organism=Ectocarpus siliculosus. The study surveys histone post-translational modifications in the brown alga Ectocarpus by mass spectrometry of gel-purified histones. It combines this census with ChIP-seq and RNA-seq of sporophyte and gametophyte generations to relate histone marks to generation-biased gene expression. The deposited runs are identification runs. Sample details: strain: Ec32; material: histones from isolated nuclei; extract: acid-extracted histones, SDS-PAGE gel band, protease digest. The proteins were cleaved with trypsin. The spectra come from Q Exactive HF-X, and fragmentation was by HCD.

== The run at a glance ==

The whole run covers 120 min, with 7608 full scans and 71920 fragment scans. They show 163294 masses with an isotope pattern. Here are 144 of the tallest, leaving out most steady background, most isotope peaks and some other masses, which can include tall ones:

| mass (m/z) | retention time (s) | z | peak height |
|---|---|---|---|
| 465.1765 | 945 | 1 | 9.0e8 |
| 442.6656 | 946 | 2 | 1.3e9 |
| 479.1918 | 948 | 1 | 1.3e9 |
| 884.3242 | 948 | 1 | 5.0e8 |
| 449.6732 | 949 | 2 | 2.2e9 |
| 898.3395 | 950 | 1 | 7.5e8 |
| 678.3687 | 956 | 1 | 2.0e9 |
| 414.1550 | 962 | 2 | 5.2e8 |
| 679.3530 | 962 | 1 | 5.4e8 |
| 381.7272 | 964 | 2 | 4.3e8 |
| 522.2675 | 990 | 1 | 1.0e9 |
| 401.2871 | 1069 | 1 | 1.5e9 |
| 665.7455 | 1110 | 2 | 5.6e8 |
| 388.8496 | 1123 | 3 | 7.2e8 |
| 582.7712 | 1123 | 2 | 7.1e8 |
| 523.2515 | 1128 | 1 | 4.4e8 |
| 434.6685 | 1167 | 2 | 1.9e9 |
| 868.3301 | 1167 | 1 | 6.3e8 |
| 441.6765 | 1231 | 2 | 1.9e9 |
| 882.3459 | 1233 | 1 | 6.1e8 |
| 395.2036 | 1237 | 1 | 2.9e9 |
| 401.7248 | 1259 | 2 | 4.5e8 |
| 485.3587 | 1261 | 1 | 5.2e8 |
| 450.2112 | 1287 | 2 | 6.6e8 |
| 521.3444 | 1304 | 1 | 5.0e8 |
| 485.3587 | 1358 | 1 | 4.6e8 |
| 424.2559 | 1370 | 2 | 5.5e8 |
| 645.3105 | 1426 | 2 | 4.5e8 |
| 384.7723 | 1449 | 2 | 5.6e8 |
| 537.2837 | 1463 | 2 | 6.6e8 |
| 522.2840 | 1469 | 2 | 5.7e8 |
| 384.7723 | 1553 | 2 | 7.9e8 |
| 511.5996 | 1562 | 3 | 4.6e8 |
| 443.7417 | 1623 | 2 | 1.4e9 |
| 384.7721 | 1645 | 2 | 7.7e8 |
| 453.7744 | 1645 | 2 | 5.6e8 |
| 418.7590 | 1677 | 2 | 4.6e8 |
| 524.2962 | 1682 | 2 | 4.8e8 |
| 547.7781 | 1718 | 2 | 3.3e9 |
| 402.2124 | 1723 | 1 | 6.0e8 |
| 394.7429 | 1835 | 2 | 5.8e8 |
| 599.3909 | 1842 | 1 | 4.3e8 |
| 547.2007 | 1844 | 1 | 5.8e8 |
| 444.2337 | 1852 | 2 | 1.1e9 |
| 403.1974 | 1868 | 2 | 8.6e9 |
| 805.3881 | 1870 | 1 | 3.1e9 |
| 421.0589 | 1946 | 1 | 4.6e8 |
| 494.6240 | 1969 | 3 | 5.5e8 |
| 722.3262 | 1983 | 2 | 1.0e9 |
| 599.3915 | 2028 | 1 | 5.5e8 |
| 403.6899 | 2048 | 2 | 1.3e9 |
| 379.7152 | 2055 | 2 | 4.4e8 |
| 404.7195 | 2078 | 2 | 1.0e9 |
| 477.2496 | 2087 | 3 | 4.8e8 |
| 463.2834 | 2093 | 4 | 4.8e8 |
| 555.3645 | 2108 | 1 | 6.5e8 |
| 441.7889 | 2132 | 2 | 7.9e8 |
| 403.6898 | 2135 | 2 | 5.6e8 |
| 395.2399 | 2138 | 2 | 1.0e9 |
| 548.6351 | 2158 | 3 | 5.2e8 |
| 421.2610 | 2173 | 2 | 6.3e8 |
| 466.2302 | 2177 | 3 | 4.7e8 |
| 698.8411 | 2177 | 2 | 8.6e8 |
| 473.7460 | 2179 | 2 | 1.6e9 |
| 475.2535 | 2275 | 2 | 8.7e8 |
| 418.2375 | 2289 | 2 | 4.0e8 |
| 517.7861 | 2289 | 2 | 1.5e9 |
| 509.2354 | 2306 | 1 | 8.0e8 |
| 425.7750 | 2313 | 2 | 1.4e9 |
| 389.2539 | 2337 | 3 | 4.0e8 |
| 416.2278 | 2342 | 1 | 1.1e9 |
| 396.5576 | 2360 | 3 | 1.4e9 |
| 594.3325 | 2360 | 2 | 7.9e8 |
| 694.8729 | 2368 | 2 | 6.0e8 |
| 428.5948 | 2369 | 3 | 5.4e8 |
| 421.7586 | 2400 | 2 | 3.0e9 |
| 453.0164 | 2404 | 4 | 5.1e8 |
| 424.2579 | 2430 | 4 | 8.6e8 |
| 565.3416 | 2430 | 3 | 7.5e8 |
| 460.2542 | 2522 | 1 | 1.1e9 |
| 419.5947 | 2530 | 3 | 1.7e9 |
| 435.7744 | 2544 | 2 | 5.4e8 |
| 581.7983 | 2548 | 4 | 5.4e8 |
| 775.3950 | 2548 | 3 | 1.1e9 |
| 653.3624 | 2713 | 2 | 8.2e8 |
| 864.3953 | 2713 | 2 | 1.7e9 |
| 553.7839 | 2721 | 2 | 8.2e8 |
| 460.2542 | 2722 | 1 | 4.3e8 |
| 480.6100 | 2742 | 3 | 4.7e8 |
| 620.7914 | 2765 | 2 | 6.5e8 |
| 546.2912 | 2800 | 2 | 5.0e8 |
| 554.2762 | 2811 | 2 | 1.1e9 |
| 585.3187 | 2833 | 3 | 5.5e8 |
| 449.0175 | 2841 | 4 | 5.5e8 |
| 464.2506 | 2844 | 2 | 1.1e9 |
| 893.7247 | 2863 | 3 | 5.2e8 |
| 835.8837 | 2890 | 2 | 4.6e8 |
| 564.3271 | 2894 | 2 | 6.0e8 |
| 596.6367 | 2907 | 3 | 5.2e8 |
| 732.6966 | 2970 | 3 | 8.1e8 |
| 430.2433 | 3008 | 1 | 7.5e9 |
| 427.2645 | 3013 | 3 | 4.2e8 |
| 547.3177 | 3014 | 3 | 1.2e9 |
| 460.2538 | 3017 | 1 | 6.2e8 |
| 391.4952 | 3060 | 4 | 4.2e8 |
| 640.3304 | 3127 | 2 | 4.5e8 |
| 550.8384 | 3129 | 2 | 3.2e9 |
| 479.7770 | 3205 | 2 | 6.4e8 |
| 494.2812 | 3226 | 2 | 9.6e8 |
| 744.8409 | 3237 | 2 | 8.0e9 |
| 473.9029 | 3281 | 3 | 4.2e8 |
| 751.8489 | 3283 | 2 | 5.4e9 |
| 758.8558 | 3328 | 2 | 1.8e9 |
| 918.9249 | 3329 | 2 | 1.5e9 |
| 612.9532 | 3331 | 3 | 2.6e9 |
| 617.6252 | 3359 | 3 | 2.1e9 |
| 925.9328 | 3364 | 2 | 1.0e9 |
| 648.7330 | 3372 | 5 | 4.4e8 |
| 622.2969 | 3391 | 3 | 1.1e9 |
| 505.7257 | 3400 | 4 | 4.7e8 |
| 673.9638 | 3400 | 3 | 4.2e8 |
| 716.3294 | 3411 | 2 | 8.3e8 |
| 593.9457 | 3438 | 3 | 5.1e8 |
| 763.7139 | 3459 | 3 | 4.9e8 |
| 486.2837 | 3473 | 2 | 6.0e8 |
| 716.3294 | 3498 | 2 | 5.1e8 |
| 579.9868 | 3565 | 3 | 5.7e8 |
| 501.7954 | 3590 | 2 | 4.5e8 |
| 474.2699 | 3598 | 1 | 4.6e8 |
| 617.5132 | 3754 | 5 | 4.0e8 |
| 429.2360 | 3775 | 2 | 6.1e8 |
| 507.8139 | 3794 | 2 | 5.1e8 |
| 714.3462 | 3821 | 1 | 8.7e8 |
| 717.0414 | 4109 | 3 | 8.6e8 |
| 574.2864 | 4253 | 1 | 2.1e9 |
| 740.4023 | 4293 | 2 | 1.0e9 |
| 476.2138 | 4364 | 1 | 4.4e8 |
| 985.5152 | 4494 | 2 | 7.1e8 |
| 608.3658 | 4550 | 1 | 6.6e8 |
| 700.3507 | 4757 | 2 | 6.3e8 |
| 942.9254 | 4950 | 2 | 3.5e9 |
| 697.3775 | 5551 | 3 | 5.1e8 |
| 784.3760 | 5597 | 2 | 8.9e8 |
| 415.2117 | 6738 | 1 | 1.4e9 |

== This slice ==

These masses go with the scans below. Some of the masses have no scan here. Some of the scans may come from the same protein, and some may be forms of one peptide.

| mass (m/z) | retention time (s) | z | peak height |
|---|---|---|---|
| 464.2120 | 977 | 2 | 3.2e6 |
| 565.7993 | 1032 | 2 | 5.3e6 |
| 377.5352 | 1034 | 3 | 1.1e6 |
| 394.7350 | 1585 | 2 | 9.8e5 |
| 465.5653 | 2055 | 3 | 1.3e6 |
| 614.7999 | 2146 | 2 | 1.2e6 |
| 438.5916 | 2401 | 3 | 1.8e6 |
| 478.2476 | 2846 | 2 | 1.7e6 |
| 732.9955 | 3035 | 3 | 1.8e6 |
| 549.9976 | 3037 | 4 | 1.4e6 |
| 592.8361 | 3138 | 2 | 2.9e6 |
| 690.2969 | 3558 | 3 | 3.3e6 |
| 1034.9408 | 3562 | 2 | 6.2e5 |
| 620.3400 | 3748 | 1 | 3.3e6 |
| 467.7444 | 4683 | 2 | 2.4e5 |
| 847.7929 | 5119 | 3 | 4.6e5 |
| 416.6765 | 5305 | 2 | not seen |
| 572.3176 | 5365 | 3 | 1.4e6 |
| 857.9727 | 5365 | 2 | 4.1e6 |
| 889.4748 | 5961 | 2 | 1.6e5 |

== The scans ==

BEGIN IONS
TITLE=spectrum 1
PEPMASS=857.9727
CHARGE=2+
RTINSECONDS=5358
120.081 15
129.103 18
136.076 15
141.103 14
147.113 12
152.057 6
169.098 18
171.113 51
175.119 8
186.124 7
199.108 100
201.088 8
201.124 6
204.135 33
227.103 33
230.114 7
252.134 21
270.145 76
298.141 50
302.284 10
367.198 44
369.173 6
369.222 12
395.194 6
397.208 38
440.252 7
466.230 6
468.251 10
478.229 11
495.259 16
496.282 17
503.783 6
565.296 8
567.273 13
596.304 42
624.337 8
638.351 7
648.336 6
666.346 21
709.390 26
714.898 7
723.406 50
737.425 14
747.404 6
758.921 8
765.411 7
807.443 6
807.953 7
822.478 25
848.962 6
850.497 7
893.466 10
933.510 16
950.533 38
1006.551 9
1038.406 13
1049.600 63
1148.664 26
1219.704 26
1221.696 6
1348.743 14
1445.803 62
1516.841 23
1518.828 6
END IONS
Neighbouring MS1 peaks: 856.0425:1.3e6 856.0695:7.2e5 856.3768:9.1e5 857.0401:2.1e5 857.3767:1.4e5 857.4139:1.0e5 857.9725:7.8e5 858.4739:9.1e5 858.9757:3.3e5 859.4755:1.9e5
Putative IDs:
1. TPAPEAVVQLLTQYGK (99%)
Protein: RxLR effector candidate protein (Esi_0007_0147, D8LRS8)
Marked peaks:
- 129.103: y1-H2O
- 136.076: Imm-Y
- 141.103: internal-PA-CO
- 147.113: y1
- 169.098: internal-PA
- 171.113: a2
- 186.124: y2-H2O
- 199.108: b2
- 201.088: internal-EA
- 204.135: y2
- 227.103: internal-PE
- 230.114: internal-TQ
- 252.134: b3-H2O
- 270.145: b3
- 298.141: internal-APE
- 367.198: b4
- 395.194: internal-PAPE
- 397.208: internal-PEAV
- 466.230: internal-PAPEA
- 478.229: b5-H2O
- 495.259: y4
- 565.296: internal-PAPEAV
- 567.273: b6
- 596.304: y5
- 624.337: internal-PEAVVQ
- 638.351: a7
- 648.336: b7-H2O
- 666.346: b7
- 709.390: y6
- 714.898: y13-NH3^2+
- 723.406: y13^2+
- 737.425: a8
- 747.404: b8-H2O
- 758.921: y14^2+
- 765.411: b8
- 807.443: y15^2+
- 822.478: y7
- 848.962: parent-H2O^2+
- 893.466: b9
- 933.510: y8-NH3
- 950.533: y8
- 1006.551: b10
- 1049.600: y9
- 1148.664: y10
- 1219.704: y11
- 1348.743: b13
- 1445.803: y13
- 1516.841: y14

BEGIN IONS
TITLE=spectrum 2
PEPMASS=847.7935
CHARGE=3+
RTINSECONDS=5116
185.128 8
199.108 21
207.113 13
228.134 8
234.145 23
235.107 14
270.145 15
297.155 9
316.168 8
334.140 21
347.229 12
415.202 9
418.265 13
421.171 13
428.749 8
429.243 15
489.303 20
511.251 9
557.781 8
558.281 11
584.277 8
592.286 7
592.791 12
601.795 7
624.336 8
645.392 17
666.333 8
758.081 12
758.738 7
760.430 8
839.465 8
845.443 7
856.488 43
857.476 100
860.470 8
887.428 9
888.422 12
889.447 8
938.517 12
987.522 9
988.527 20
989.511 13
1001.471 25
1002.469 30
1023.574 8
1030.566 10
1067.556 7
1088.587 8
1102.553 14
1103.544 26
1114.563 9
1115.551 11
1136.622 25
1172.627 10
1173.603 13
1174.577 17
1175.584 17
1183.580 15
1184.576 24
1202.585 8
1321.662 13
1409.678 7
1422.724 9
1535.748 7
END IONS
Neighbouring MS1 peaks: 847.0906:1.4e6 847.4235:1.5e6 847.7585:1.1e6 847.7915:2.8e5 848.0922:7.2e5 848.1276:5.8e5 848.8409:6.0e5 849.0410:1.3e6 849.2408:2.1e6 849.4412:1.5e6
Against scan 1, the neutral mass is about 826.43 Da heavier. Recurring here: that scan's b2, b3 and b7. Shifted by that mass, divided by the ion's charge: that scan's y2 to 1030.566 (y9 here), y4 to 1321.662 (y11 here), y5 to 1422.724 (y12 here), y13^2+ to 1136.622 (y20^2+ here).
Putative IDs:
1. TPAPEAVVQLLTQYGKTQQALER (90%)
Protein: RxLR effector candidate protein (Esi_0007_0147, D8LRS8)
Marked peaks:
- 199.108: b2
- 270.145: b3
- 666.333: b7
- 758.081: y20^3+
- 845.443: y7
- 938.517: y16^2+
- 988.527: b10-H2O
- 989.511: b10-NH3
- 1023.574: y18^2+
- 1030.566: y9
- 1136.622: y20^2+
- 1321.662: y11
- 1422.724: y12

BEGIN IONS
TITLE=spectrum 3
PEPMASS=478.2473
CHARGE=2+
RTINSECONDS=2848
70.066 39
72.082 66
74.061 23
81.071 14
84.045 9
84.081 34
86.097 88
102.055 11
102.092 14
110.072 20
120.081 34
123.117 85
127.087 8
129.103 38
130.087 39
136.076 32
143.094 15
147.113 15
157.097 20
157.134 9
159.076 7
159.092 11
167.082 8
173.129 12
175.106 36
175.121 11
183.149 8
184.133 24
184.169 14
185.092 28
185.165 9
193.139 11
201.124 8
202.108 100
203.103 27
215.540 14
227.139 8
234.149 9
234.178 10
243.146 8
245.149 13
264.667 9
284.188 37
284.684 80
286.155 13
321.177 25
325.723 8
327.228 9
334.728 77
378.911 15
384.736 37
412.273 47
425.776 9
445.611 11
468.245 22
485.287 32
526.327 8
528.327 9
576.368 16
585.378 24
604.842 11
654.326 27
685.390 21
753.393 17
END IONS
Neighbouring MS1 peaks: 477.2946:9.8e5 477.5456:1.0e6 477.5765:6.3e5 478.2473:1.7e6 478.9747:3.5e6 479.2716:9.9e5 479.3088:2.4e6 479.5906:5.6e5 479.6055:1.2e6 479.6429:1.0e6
Putative IDs:
1. TTVWFSSK (99%)
Protein: RxLR effector candidate protein (Esi_0007_0147, D8LRS8)
Marked peaks:
- 72.082: Imm-V
- 74.061: a1
- 84.081: Imm-K-NH3
- 120.081: Imm-F
- 129.103: y1-H2O
- 130.087: y1-NH3
- 147.113: y1
- 159.092: Imm-W
- 175.106: a2
- 185.092: b2-H2O
- 203.103: b2
- 321.177: y3
- 468.245: y4
- 654.326: y5
- 753.393: y6

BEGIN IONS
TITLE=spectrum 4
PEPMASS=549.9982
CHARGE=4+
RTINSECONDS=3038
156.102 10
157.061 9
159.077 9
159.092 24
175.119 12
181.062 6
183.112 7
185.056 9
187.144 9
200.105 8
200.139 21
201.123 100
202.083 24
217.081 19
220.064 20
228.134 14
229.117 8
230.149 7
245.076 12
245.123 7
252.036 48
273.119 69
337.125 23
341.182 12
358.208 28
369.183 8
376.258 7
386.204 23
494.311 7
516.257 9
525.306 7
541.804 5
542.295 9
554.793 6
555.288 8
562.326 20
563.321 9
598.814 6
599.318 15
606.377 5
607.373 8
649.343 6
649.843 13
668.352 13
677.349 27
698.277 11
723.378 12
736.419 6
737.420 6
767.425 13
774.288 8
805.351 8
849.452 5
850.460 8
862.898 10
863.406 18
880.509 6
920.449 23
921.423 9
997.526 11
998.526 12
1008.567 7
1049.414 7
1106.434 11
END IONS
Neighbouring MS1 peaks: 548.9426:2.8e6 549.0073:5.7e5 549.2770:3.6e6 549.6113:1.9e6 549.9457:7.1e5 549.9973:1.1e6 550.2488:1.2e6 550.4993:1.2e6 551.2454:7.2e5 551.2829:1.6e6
Putative IDs:
1. DIDEDEREFQGWDGETKK (90%)
Protein: RxLR effector candidate protein (Esi_0007_0147, D8LRS8)
Marked peaks:
- 159.092: Imm-W
- 201.123: a2
- 229.117: b2
- 376.258: y3
- 562.326: y5
- 677.349: y6
- 862.898: y14^2+
- 863.406: y14^2+ iso1
- 920.449: y8

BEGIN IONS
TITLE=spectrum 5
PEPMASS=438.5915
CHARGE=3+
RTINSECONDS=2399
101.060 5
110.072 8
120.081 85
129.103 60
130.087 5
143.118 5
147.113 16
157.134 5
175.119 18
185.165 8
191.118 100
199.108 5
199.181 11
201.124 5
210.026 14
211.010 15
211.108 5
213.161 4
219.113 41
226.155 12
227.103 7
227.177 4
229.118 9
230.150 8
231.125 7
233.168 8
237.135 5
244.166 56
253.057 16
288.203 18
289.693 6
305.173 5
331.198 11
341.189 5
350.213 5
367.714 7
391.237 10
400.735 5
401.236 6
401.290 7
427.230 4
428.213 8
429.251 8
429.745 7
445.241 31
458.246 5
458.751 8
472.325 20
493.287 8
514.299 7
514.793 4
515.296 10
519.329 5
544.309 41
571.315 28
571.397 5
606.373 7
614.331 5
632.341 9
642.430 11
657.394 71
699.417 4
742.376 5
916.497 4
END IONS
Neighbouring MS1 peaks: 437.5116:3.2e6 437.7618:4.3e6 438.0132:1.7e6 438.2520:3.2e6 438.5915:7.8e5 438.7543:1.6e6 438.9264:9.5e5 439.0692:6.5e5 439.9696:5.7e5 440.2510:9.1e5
Putative IDs:
1. KTSQPEAVALLR with an M+1 precursor (90%)
Protein: RxLR effector candidate protein (Esi_0007_0147, D8LRS8)
Marked peaks:
- 175.119: y1
- 230.150: b2
- 288.203: y2
- 401.290: y3
- 427.230: b4-H2O
- 428.213: b4-NH3
- 445.241: b4
- 472.325: y4
- 571.397: y5
- 642.430: y6
- 742.376: b7

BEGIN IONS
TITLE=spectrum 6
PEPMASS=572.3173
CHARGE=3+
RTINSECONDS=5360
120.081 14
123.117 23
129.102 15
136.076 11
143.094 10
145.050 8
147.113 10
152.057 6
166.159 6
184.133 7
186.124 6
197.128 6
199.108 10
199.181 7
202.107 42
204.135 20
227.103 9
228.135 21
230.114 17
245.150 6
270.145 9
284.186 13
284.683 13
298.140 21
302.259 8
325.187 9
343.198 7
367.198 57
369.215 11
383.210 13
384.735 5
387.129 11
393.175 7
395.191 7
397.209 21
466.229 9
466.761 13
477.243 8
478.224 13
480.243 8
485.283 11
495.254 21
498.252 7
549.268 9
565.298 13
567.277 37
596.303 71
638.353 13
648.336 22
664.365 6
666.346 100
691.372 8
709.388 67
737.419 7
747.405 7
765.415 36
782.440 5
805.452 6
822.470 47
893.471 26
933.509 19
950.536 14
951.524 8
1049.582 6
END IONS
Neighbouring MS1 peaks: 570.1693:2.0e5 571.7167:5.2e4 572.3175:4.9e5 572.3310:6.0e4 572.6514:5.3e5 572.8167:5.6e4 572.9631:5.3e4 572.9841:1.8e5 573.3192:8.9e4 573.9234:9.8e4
The same neutral mass as scan 1, in a different charge state and at about the same time. The peaks in common include scan 1's b9, y1, y2, y4, y5, y6, y7 and y8.
Putative IDs:
1. TPAPEAVVQLLTQYGK (99%)
Protein: RxLR effector candidate protein (Esi_0007_0147, D8LRS8)
Marked peaks:
- 129.102: y1-H2O
- 136.076: Imm-Y
- 147.113: y1
- 186.124: y2-H2O
- 199.108: b2
- 204.135: y2
- 227.103: internal-PE
- 228.135: internal-VQ
- 230.114: internal-TQ
- 270.145: b3
- 298.140: internal-APE
- 325.187: internal-LTQ-H2O
- 343.198: internal-LTQ
- 367.198: b4
- 393.175: internal-TQY
- 395.191: internal-PAPE
- 397.209: internal-PEAV
- 466.229: internal-PAPEA
- 466.761: y8-H2O^2+
- 477.243: y4-H2O
- 478.224: b5-H2O
- 495.254: y4
- 549.268: b6-H2O
- 565.298: internal-PAPEAV
- 567.277: b6
- 596.303: y5
- 638.353: a7
- 648.336: b7-H2O
- 666.346: b7
- 691.372: y6-H2O
- 709.388: y6
- 737.419: a8
- 747.405: b8-H2O
- 765.415: b8
- 805.452: y7-NH3
- 822.470: y7
- 893.471: b9
- 933.509: y8-NH3
- 950.536: y8

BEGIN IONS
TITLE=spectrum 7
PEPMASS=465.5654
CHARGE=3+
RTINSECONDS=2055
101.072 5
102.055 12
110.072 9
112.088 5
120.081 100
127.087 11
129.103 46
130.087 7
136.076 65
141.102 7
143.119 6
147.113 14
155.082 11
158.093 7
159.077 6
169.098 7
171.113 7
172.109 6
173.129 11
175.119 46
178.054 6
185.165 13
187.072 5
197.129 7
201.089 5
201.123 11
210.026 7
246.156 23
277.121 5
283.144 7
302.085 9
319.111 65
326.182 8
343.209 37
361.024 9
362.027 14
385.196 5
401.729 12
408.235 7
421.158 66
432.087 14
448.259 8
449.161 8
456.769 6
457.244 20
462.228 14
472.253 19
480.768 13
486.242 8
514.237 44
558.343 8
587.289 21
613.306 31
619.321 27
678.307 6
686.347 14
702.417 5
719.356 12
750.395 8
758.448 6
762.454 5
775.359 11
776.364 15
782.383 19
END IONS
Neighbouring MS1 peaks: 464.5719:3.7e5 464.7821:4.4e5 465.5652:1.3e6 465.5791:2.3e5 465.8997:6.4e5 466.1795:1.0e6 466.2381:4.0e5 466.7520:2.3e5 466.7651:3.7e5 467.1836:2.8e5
Putative IDs:
1. NRNEVYFEPAR (99%)
Protein: RxLR effector candidate protein (Esi_0007_0147, D8LRS8)
Marked peaks:
- 102.055: Imm-E
- 112.088: Imm-R-NH3
- 120.081: Imm-F
- 136.076: Imm-Y
- 141.102: internal-PA-CO
- 158.093: y1-NH3
- 169.098: internal-PA
- 172.109: y3^2+
- 175.119: y1
- 246.156: y2
- 277.121: internal-FE
- 326.182: y3-NH3
- 343.209: y3
- 385.196: b3
- 462.228: b7^2+
- 472.253: y4
- 486.242: a4
- 514.237: b4
- 613.306: b5
- 619.321: y5
- 776.364: b6
- 782.383: y6

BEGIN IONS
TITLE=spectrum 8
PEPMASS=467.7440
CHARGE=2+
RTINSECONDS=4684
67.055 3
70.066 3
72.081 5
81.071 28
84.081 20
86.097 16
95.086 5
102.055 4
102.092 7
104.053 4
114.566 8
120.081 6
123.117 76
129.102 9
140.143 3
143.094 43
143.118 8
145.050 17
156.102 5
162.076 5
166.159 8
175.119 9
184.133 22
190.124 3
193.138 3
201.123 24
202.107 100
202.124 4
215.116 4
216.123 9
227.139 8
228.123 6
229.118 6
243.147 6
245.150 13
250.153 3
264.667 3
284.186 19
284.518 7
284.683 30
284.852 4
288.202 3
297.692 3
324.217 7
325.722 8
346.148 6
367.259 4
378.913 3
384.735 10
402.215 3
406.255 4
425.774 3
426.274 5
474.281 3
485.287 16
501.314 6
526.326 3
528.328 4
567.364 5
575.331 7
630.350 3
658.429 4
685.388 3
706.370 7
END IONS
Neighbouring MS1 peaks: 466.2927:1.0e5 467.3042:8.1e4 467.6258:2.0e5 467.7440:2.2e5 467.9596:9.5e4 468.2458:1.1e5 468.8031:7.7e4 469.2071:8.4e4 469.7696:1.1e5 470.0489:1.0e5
Putative IDs:
1. DLMTLWR (90%)
Protein: RxLR effector candidate protein (Esi_0007_0147, D8LRS8)
Marked peaks:
- 86.097: Imm-L/I
- 104.053: Imm-M
- 175.119: y1
- 201.123: a2
- 229.118: b2
- 474.281: y3
- 575.331: y4
- 706.370: y5

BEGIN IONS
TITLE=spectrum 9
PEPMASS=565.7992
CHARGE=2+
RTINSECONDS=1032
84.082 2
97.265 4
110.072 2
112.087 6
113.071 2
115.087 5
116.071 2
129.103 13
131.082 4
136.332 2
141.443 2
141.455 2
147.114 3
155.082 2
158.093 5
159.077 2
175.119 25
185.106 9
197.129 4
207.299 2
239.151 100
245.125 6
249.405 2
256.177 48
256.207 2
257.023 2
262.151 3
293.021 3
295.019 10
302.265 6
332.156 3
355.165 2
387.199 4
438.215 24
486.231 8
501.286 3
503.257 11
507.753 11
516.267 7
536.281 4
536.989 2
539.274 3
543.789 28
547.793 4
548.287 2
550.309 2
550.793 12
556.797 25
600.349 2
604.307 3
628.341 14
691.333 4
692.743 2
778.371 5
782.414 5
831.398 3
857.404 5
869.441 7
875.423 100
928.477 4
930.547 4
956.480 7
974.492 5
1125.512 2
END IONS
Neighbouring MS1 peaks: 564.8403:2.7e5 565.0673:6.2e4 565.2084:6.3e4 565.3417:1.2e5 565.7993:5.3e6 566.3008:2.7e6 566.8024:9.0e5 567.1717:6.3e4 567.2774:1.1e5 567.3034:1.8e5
Putative IDs:
1. VRPSSTPGSSR (99%)
Protein: RxLR effector candidate protein (Esi_0007_0147, D8LRS8)
Marked peaks:
- 112.087: Imm-R-NH3
- 155.082: internal-PG
- 158.093: y1-NH3
- 175.119: y1
- 239.151: b2-NH3
- 245.125: y2-NH3
- 256.177: b2
- 262.151: y2
- 332.156: y3-NH3
- 438.215: y9^2+
- 486.231: y5-NH3
- 503.257: y5
- 507.753: y10-NH3^2+
- 516.267: y10^2+
- 556.797: parent-H2O^2+
- 600.349: a6
- 604.307: y6
- 628.341: b6
- 691.333: y7
- 778.371: y8
- 782.414: b8
- 857.404: y9-H2O
- 869.441: b9
- 875.423: y9
- 956.480: b10

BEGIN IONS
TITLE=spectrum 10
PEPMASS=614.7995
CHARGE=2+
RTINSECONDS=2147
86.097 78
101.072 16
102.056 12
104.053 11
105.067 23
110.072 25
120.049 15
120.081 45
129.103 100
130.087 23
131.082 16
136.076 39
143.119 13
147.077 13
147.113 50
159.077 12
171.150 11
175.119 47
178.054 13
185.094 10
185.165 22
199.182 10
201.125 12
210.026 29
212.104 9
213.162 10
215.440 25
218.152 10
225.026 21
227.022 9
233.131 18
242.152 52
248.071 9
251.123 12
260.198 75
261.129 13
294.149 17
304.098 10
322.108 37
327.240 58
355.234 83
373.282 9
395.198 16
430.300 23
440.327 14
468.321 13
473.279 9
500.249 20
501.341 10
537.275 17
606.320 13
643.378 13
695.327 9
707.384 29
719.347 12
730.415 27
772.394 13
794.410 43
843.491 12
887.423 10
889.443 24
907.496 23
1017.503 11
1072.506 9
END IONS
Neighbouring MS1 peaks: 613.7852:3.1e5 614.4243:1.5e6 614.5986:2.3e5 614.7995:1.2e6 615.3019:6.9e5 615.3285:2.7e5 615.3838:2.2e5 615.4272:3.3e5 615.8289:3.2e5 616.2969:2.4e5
Putative IDs:
1. SSM[+15.9949]LSGLAATM[+15.9949]K (99%)
Protein: RxLR effector candidate protein (Esi_0007_0147, D8LRS8)
Marked peaks:
- 86.097: Imm-L/I
- 104.053: Imm-M
- 129.103: y1-H2O
- 130.087: y1-NH3
- 147.077: a2
- 147.113: y1
- 242.152: internal-GLA
- 294.149: y2
- 304.098: b3-H2O
- 322.108: b3
- 395.198: y3
- 537.275: y5
- 643.378: y7-CH4SO
- 707.384: y7
- 730.415: y8-CH4SO
- 794.410: y8
- 843.491: y9-CH4SO
- 907.496: y9

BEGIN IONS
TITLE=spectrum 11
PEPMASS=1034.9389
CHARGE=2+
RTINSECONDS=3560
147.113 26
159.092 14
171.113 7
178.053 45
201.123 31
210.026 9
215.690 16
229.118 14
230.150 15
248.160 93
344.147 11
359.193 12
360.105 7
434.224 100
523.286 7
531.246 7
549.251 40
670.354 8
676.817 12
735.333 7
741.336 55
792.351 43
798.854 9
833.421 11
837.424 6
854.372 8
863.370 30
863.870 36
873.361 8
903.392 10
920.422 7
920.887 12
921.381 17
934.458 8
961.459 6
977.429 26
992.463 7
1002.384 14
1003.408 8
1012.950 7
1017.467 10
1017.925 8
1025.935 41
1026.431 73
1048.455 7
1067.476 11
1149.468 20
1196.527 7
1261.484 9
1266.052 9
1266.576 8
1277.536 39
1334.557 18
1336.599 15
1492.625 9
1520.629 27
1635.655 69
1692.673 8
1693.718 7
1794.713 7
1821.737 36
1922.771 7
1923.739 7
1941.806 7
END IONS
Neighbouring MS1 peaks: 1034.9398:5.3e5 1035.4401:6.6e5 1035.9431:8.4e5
Relative to scan 4, the neutral mass is about 128.10 Da lighter. The peaks in common include that scan's b2. Shifted by that mass, divided by the ion's charge: scan 4's y3 to 248.160 (y2 here), y5 to 434.224 (y4 here), y6 to 549.251 (y5 here), y8 to 792.351 (y7 here), y14^2+ to 798.854 (y13^2+ here).
Putative IDs:
1. DIDEDEREFQGWDGETK (99%)
Protein: RxLR effector candidate protein (Esi_0007_0147, D8LRS8)
Marked peaks:
- 147.113: y1
- 159.092: Imm-W
- 201.123: a2
- 229.118: b2
- 230.150: y2-H2O
- 248.160: y2
- 344.147: b3
- 359.193: y3-H2O
- 360.105: internal-DED
- 434.224: y4
- 531.246: y5-H2O
- 549.251: y5
- 676.817: y11^2+
- 735.333: y6
- 741.336: y12^2+
- 792.351: y7
- 798.854: y13^2+
- 854.372: y14-H2O^2+
- 863.370: y14^2+
- 863.870: y14^2+ iso1
- 873.361: b7
- 903.392: y8-NH3
- 920.422: y8
- 920.887: y15^2+
- 921.381: y15^2+ iso1
- 977.429: y16^2+
- 1025.935: parent-H2O^2+
- 1026.431: parent-NH3^2+
- 1067.476: y9
- 1149.468: b9
- 1196.527: y10
- 1277.536: b10
- 1334.557: b11
- 1520.629: b12
- 1635.655: b13
- 1692.673: b14
- 1821.737: b15
- 1922.771: b16

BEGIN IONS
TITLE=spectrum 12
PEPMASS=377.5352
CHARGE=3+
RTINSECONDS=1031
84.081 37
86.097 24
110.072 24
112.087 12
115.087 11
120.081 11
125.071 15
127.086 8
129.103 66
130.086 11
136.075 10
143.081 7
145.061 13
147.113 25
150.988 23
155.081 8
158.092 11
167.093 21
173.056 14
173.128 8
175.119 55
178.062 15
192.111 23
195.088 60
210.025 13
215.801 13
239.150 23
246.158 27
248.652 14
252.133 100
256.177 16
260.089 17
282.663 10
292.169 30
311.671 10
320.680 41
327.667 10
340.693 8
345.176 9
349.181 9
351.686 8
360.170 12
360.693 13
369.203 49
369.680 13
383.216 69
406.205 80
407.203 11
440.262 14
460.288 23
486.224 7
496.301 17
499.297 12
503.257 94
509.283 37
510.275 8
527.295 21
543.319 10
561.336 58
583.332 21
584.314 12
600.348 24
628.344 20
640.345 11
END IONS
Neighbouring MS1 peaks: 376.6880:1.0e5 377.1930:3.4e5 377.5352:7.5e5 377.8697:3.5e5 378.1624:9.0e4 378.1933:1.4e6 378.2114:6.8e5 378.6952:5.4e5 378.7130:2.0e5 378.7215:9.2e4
The same neutral mass as scan 9, in a different charge state and at about the same time. Recurring here: scan 9's b2, b6, y1 and y5.
Putative IDs:
1. VRPSSTPGSSR (99%)
Protein: RxLR effector candidate protein (Esi_0007_0147, D8LRS8)
Marked peaks:
- 112.087: Imm-R-NH3
- 120.081: b2-NH3^2+
- 158.092: y1-NH3
- 175.119: y1
- 239.150: b2-NH3
- 252.133: y5^2+
- 256.177: b2
- 349.181: y3
- 406.205: y4
- 440.262: b4
- 499.297: a5
- 503.257: y5
- 509.283: b5-H2O
- 527.295: b5
- 600.348: a6
- 628.344: b6

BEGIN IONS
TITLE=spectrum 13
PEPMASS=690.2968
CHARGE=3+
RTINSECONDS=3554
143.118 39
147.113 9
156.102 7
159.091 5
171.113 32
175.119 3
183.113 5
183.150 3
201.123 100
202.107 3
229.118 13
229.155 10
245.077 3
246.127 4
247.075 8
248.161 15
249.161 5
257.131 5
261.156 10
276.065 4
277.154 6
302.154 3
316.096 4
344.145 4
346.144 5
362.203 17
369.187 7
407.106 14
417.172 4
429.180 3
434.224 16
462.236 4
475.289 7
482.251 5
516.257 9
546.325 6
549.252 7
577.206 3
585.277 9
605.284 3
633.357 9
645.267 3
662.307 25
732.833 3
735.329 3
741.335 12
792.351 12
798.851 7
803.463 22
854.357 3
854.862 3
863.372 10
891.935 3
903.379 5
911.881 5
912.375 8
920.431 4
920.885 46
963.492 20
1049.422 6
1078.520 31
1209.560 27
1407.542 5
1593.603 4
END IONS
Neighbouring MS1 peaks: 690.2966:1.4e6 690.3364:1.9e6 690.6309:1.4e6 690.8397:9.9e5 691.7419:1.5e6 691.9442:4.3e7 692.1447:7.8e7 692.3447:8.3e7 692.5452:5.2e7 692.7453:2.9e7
Same neutral mass as scan 11, in a different charge state and at about the same time. The peaks in common include scan 11's y4, y5, y6, y7, y12^2+, y13^2+, y14^2+ and y15^2+.
Putative IDs:
1. DIDEDEREFQGWDGETK (99%)
Protein: RxLR effector candidate protein (Esi_0007_0147, D8LRS8)
Marked peaks:
- 147.113: y1
- 159.091: Imm-W
- 201.123: a2
- 229.118: b2
- 245.077: internal-DE
- 248.161: y2
- 344.145: b3
- 434.224: y4
- 549.252: y5
- 735.329: y6
- 741.335: y12^2+
- 792.351: y7
- 798.851: y13^2+
- 854.862: y14-NH3^2+
- 863.372: y14^2+
- 903.379: y8-NH3
- 911.881: y15-H2O^2+
- 912.375: y15-NH3^2+
- 920.885: y15^2+
Another precursor seems to contribute: AVMDC[+57.0215]LGSALTNK (2+), giving b2 171.113, y2 261.156, b3 302.154, y3 362.203, y4 475.289, y5 546.325, y6 633.357, y8 803.463, y9 963.492, y10 1078.520, y11 1209.560

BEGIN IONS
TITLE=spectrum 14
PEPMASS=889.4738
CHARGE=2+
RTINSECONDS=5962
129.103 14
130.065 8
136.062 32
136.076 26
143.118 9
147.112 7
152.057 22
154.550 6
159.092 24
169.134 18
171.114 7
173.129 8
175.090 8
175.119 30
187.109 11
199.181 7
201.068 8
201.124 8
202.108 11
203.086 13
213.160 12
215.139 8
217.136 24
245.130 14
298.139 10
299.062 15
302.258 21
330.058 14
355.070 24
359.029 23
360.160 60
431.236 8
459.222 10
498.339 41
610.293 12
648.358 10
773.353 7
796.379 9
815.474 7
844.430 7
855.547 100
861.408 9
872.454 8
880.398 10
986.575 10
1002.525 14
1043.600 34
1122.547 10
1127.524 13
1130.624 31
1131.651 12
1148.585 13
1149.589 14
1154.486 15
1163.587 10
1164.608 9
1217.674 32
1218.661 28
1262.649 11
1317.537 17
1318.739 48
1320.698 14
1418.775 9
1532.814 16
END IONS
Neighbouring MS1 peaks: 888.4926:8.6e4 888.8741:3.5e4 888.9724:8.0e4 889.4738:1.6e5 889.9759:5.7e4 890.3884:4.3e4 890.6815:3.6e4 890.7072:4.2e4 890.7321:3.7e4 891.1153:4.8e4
Putative IDs:
1. IMDVTSSGMPFLPLLR with an M+1 precursor (99%)
Protein: RxLR effector candidate protein (Esi_0007_0147, D8LRS8)
Marked peaks:
- 173.129: internal-VT-CO
- 175.119: y1
- 201.124: internal-VT
- 217.136: a2
- 245.130: b2
- 360.160: b3
- 459.222: b4
- 498.339: y4
- 773.353: b8-H2O
- 855.547: y7
- 986.575: y8
- 1043.600: y9
- 1130.624: y10
- 1217.674: y11
- 1318.739: y12
- 1532.814: y14

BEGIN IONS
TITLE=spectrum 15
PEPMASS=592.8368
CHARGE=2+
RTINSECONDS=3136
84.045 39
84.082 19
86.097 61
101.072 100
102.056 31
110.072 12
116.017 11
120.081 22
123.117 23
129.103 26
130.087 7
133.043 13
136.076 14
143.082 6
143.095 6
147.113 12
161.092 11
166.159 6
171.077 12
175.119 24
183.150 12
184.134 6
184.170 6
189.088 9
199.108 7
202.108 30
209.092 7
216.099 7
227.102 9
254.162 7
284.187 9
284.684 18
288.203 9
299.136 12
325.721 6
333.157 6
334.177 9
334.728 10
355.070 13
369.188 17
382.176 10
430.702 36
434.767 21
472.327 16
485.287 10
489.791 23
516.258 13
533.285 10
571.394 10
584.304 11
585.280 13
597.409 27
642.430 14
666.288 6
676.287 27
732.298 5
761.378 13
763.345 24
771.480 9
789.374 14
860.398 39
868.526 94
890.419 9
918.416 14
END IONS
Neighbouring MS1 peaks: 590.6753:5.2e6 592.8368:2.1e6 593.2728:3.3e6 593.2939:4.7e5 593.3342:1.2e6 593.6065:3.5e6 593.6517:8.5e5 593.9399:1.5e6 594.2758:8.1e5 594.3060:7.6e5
Putative IDs:
1. TSQPEAVALLR (99%)
Protein: RxLR effector candidate protein (Esi_0007_0147, D8LRS8)
Marked peaks:
- 84.045: Imm-E-H2O
- 86.097: Imm-L/I
- 101.072: Imm-Q
- 102.056: Imm-E
- 161.092: a2
- 171.077: b2-H2O
- 175.119: y1
- 189.088: b2
- 288.203: y2
- 299.136: b3-H2O
- 434.767: y8^2+
- 472.327: y4
- 489.791: y9-H2O^2+
- 571.394: y5
- 642.430: y6
- 771.480: y7
- 868.526: y8

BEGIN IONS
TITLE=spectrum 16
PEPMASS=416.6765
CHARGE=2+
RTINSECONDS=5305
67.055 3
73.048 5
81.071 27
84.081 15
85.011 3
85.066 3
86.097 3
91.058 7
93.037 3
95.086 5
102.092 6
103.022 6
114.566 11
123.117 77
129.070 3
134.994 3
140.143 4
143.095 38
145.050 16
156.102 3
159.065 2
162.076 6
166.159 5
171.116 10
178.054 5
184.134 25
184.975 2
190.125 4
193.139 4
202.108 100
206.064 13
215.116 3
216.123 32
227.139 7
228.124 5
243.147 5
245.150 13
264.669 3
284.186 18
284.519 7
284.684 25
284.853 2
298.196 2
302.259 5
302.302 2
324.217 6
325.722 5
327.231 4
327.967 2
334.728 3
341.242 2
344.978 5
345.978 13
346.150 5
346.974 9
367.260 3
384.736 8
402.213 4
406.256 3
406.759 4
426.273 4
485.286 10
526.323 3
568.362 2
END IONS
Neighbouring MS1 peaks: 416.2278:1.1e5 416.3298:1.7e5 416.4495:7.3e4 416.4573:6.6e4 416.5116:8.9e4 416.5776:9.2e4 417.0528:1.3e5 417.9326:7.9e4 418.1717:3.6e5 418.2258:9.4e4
Putative IDs: unassigned

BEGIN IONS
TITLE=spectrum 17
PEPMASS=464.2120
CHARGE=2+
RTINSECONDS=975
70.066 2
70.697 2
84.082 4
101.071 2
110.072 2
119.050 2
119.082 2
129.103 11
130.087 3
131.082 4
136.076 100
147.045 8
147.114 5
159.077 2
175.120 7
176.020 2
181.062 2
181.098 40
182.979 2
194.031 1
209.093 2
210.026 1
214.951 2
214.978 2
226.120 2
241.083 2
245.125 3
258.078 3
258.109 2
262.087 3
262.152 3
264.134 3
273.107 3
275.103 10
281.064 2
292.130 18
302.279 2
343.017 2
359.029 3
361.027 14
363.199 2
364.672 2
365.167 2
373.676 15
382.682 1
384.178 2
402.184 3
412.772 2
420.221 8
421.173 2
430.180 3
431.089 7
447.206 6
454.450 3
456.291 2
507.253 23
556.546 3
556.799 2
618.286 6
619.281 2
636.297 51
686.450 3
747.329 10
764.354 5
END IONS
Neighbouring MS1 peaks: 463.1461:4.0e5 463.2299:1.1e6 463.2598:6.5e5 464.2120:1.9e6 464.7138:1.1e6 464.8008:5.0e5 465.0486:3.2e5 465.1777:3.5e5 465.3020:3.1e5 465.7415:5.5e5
Putative IDs:
1. YQESGTSR (99%)
Protein: RxLR effector candidate protein (Esi_0007_0147, D8LRS8)
Marked peaks:
- 101.071: Imm-Q
- 131.082: internal-GT-CO
- 136.076: Imm-Y
- 159.077: internal-GT
- 175.120: y1
- 245.125: y2-NH3
- 258.109: internal-QE
- 262.152: y2
- 264.134: a2
- 275.103: b2-NH3
- 292.130: b2
- 363.199: y3
- 373.676: y7-H2O^2+
- 382.682: y7^2+
- 420.221: y4
- 421.173: b3
- 507.253: y5
- 618.286: y6-H2O
- 636.297: y6
- 747.329: y7-NH3
- 764.354: y7

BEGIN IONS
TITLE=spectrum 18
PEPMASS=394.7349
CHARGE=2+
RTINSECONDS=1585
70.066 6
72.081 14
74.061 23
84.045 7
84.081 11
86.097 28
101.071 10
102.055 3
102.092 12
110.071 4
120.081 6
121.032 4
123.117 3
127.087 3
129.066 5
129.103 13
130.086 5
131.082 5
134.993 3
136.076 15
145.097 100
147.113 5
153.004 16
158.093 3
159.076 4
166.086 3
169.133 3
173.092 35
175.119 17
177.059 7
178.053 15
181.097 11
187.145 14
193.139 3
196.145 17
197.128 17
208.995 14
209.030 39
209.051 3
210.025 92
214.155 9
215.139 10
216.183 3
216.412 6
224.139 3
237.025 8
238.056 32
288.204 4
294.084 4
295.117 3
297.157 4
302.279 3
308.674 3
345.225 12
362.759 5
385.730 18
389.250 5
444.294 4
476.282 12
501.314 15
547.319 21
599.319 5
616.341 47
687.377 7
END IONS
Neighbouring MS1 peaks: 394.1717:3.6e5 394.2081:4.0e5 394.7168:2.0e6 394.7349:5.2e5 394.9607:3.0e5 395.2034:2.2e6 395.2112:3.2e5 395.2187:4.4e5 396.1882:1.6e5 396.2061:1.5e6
Putative IDs:
1. QIASTLR (85%)
Protein: RxLR effector candidate protein (Esi_0007_0147, D8LRS8)
Marked peaks:
- 74.061: Imm-T
- 84.045: Imm-Q-NH3
- 86.097: Imm-L/I
- 101.071: a1
- 158.093: y1-NH3
- 175.119: y1
- 214.155: a2
- 224.139: b2-H2O
- 288.204: y2
- 385.730: parent-H2O^2+
- 389.250: y3
- 476.282: y4
- 547.319: y5

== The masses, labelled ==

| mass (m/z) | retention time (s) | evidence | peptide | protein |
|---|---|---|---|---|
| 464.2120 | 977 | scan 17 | YQESGTSR | RxLR effector candidate protein (D8LRS8) |
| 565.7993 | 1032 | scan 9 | VRPSSTPGSSR | RxLR effector candidate protein (D8LRS8) |
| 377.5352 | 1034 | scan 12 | VRPSSTPGSSR | RxLR effector candidate protein (D8LRS8) |
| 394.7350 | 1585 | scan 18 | QIASTLR | RxLR effector candidate protein (D8LRS8) |
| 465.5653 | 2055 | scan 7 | NRNEVYFEPAR | RxLR effector candidate protein (D8LRS8) |
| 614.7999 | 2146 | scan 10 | SSM[+15.9949]LSGLAATM[+15.9949]K | RxLR effector candidate protein (D8LRS8) |
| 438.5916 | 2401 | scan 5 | KTSQPEAVALLR with an M+1 precursor | RxLR effector candidate protein (D8LRS8) |
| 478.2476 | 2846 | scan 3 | TTVWFSSK | RxLR effector candidate protein (D8LRS8) |
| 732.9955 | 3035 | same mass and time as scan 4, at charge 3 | DIDEDEREFQGWDGETKK | RxLR effector candidate protein (D8LRS8) |
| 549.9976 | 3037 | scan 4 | DIDEDEREFQGWDGETKK | RxLR effector candidate protein (D8LRS8) |
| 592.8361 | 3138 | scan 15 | TSQPEAVALLR | RxLR effector candidate protein (D8LRS8) |
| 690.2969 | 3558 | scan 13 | DIDEDEREFQGWDGETK | RxLR effector candidate protein (D8LRS8) |
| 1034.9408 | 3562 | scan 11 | DIDEDEREFQGWDGETK | RxLR effector candidate protein (D8LRS8) |
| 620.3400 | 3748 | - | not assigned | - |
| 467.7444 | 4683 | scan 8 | DLMTLWR | RxLR effector candidate protein (D8LRS8) |
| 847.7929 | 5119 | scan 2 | TPAPEAVVQLLTQYGKTQQALER | RxLR effector candidate protein (D8LRS8) |
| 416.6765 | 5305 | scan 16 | not assigned | - |
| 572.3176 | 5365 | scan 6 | TPAPEAVVQLLTQYGK | RxLR effector candidate protein (D8LRS8) |
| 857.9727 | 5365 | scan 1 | TPAPEAVVQLLTQYGK | RxLR effector candidate protein (D8LRS8) |
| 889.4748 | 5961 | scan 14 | IMDVTSSGMPFLPLLR with an M+1 precursor | RxLR effector candidate protein (D8LRS8) |

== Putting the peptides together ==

- Scans 1, 2, 3, 4, 5, 6, 7, 8, 9, 10, 11, 12, 13, 14, 15, 17 and 18: 14 peptides of RxLR effector candidate protein (Esi_0007_0147, D8LRS8). These scans cover residues 52-69, 93-103, 108-115, 133-144, 167-174, 273-299, 318-324, 327-338, 371-377 and 396-418 of its 475 residues.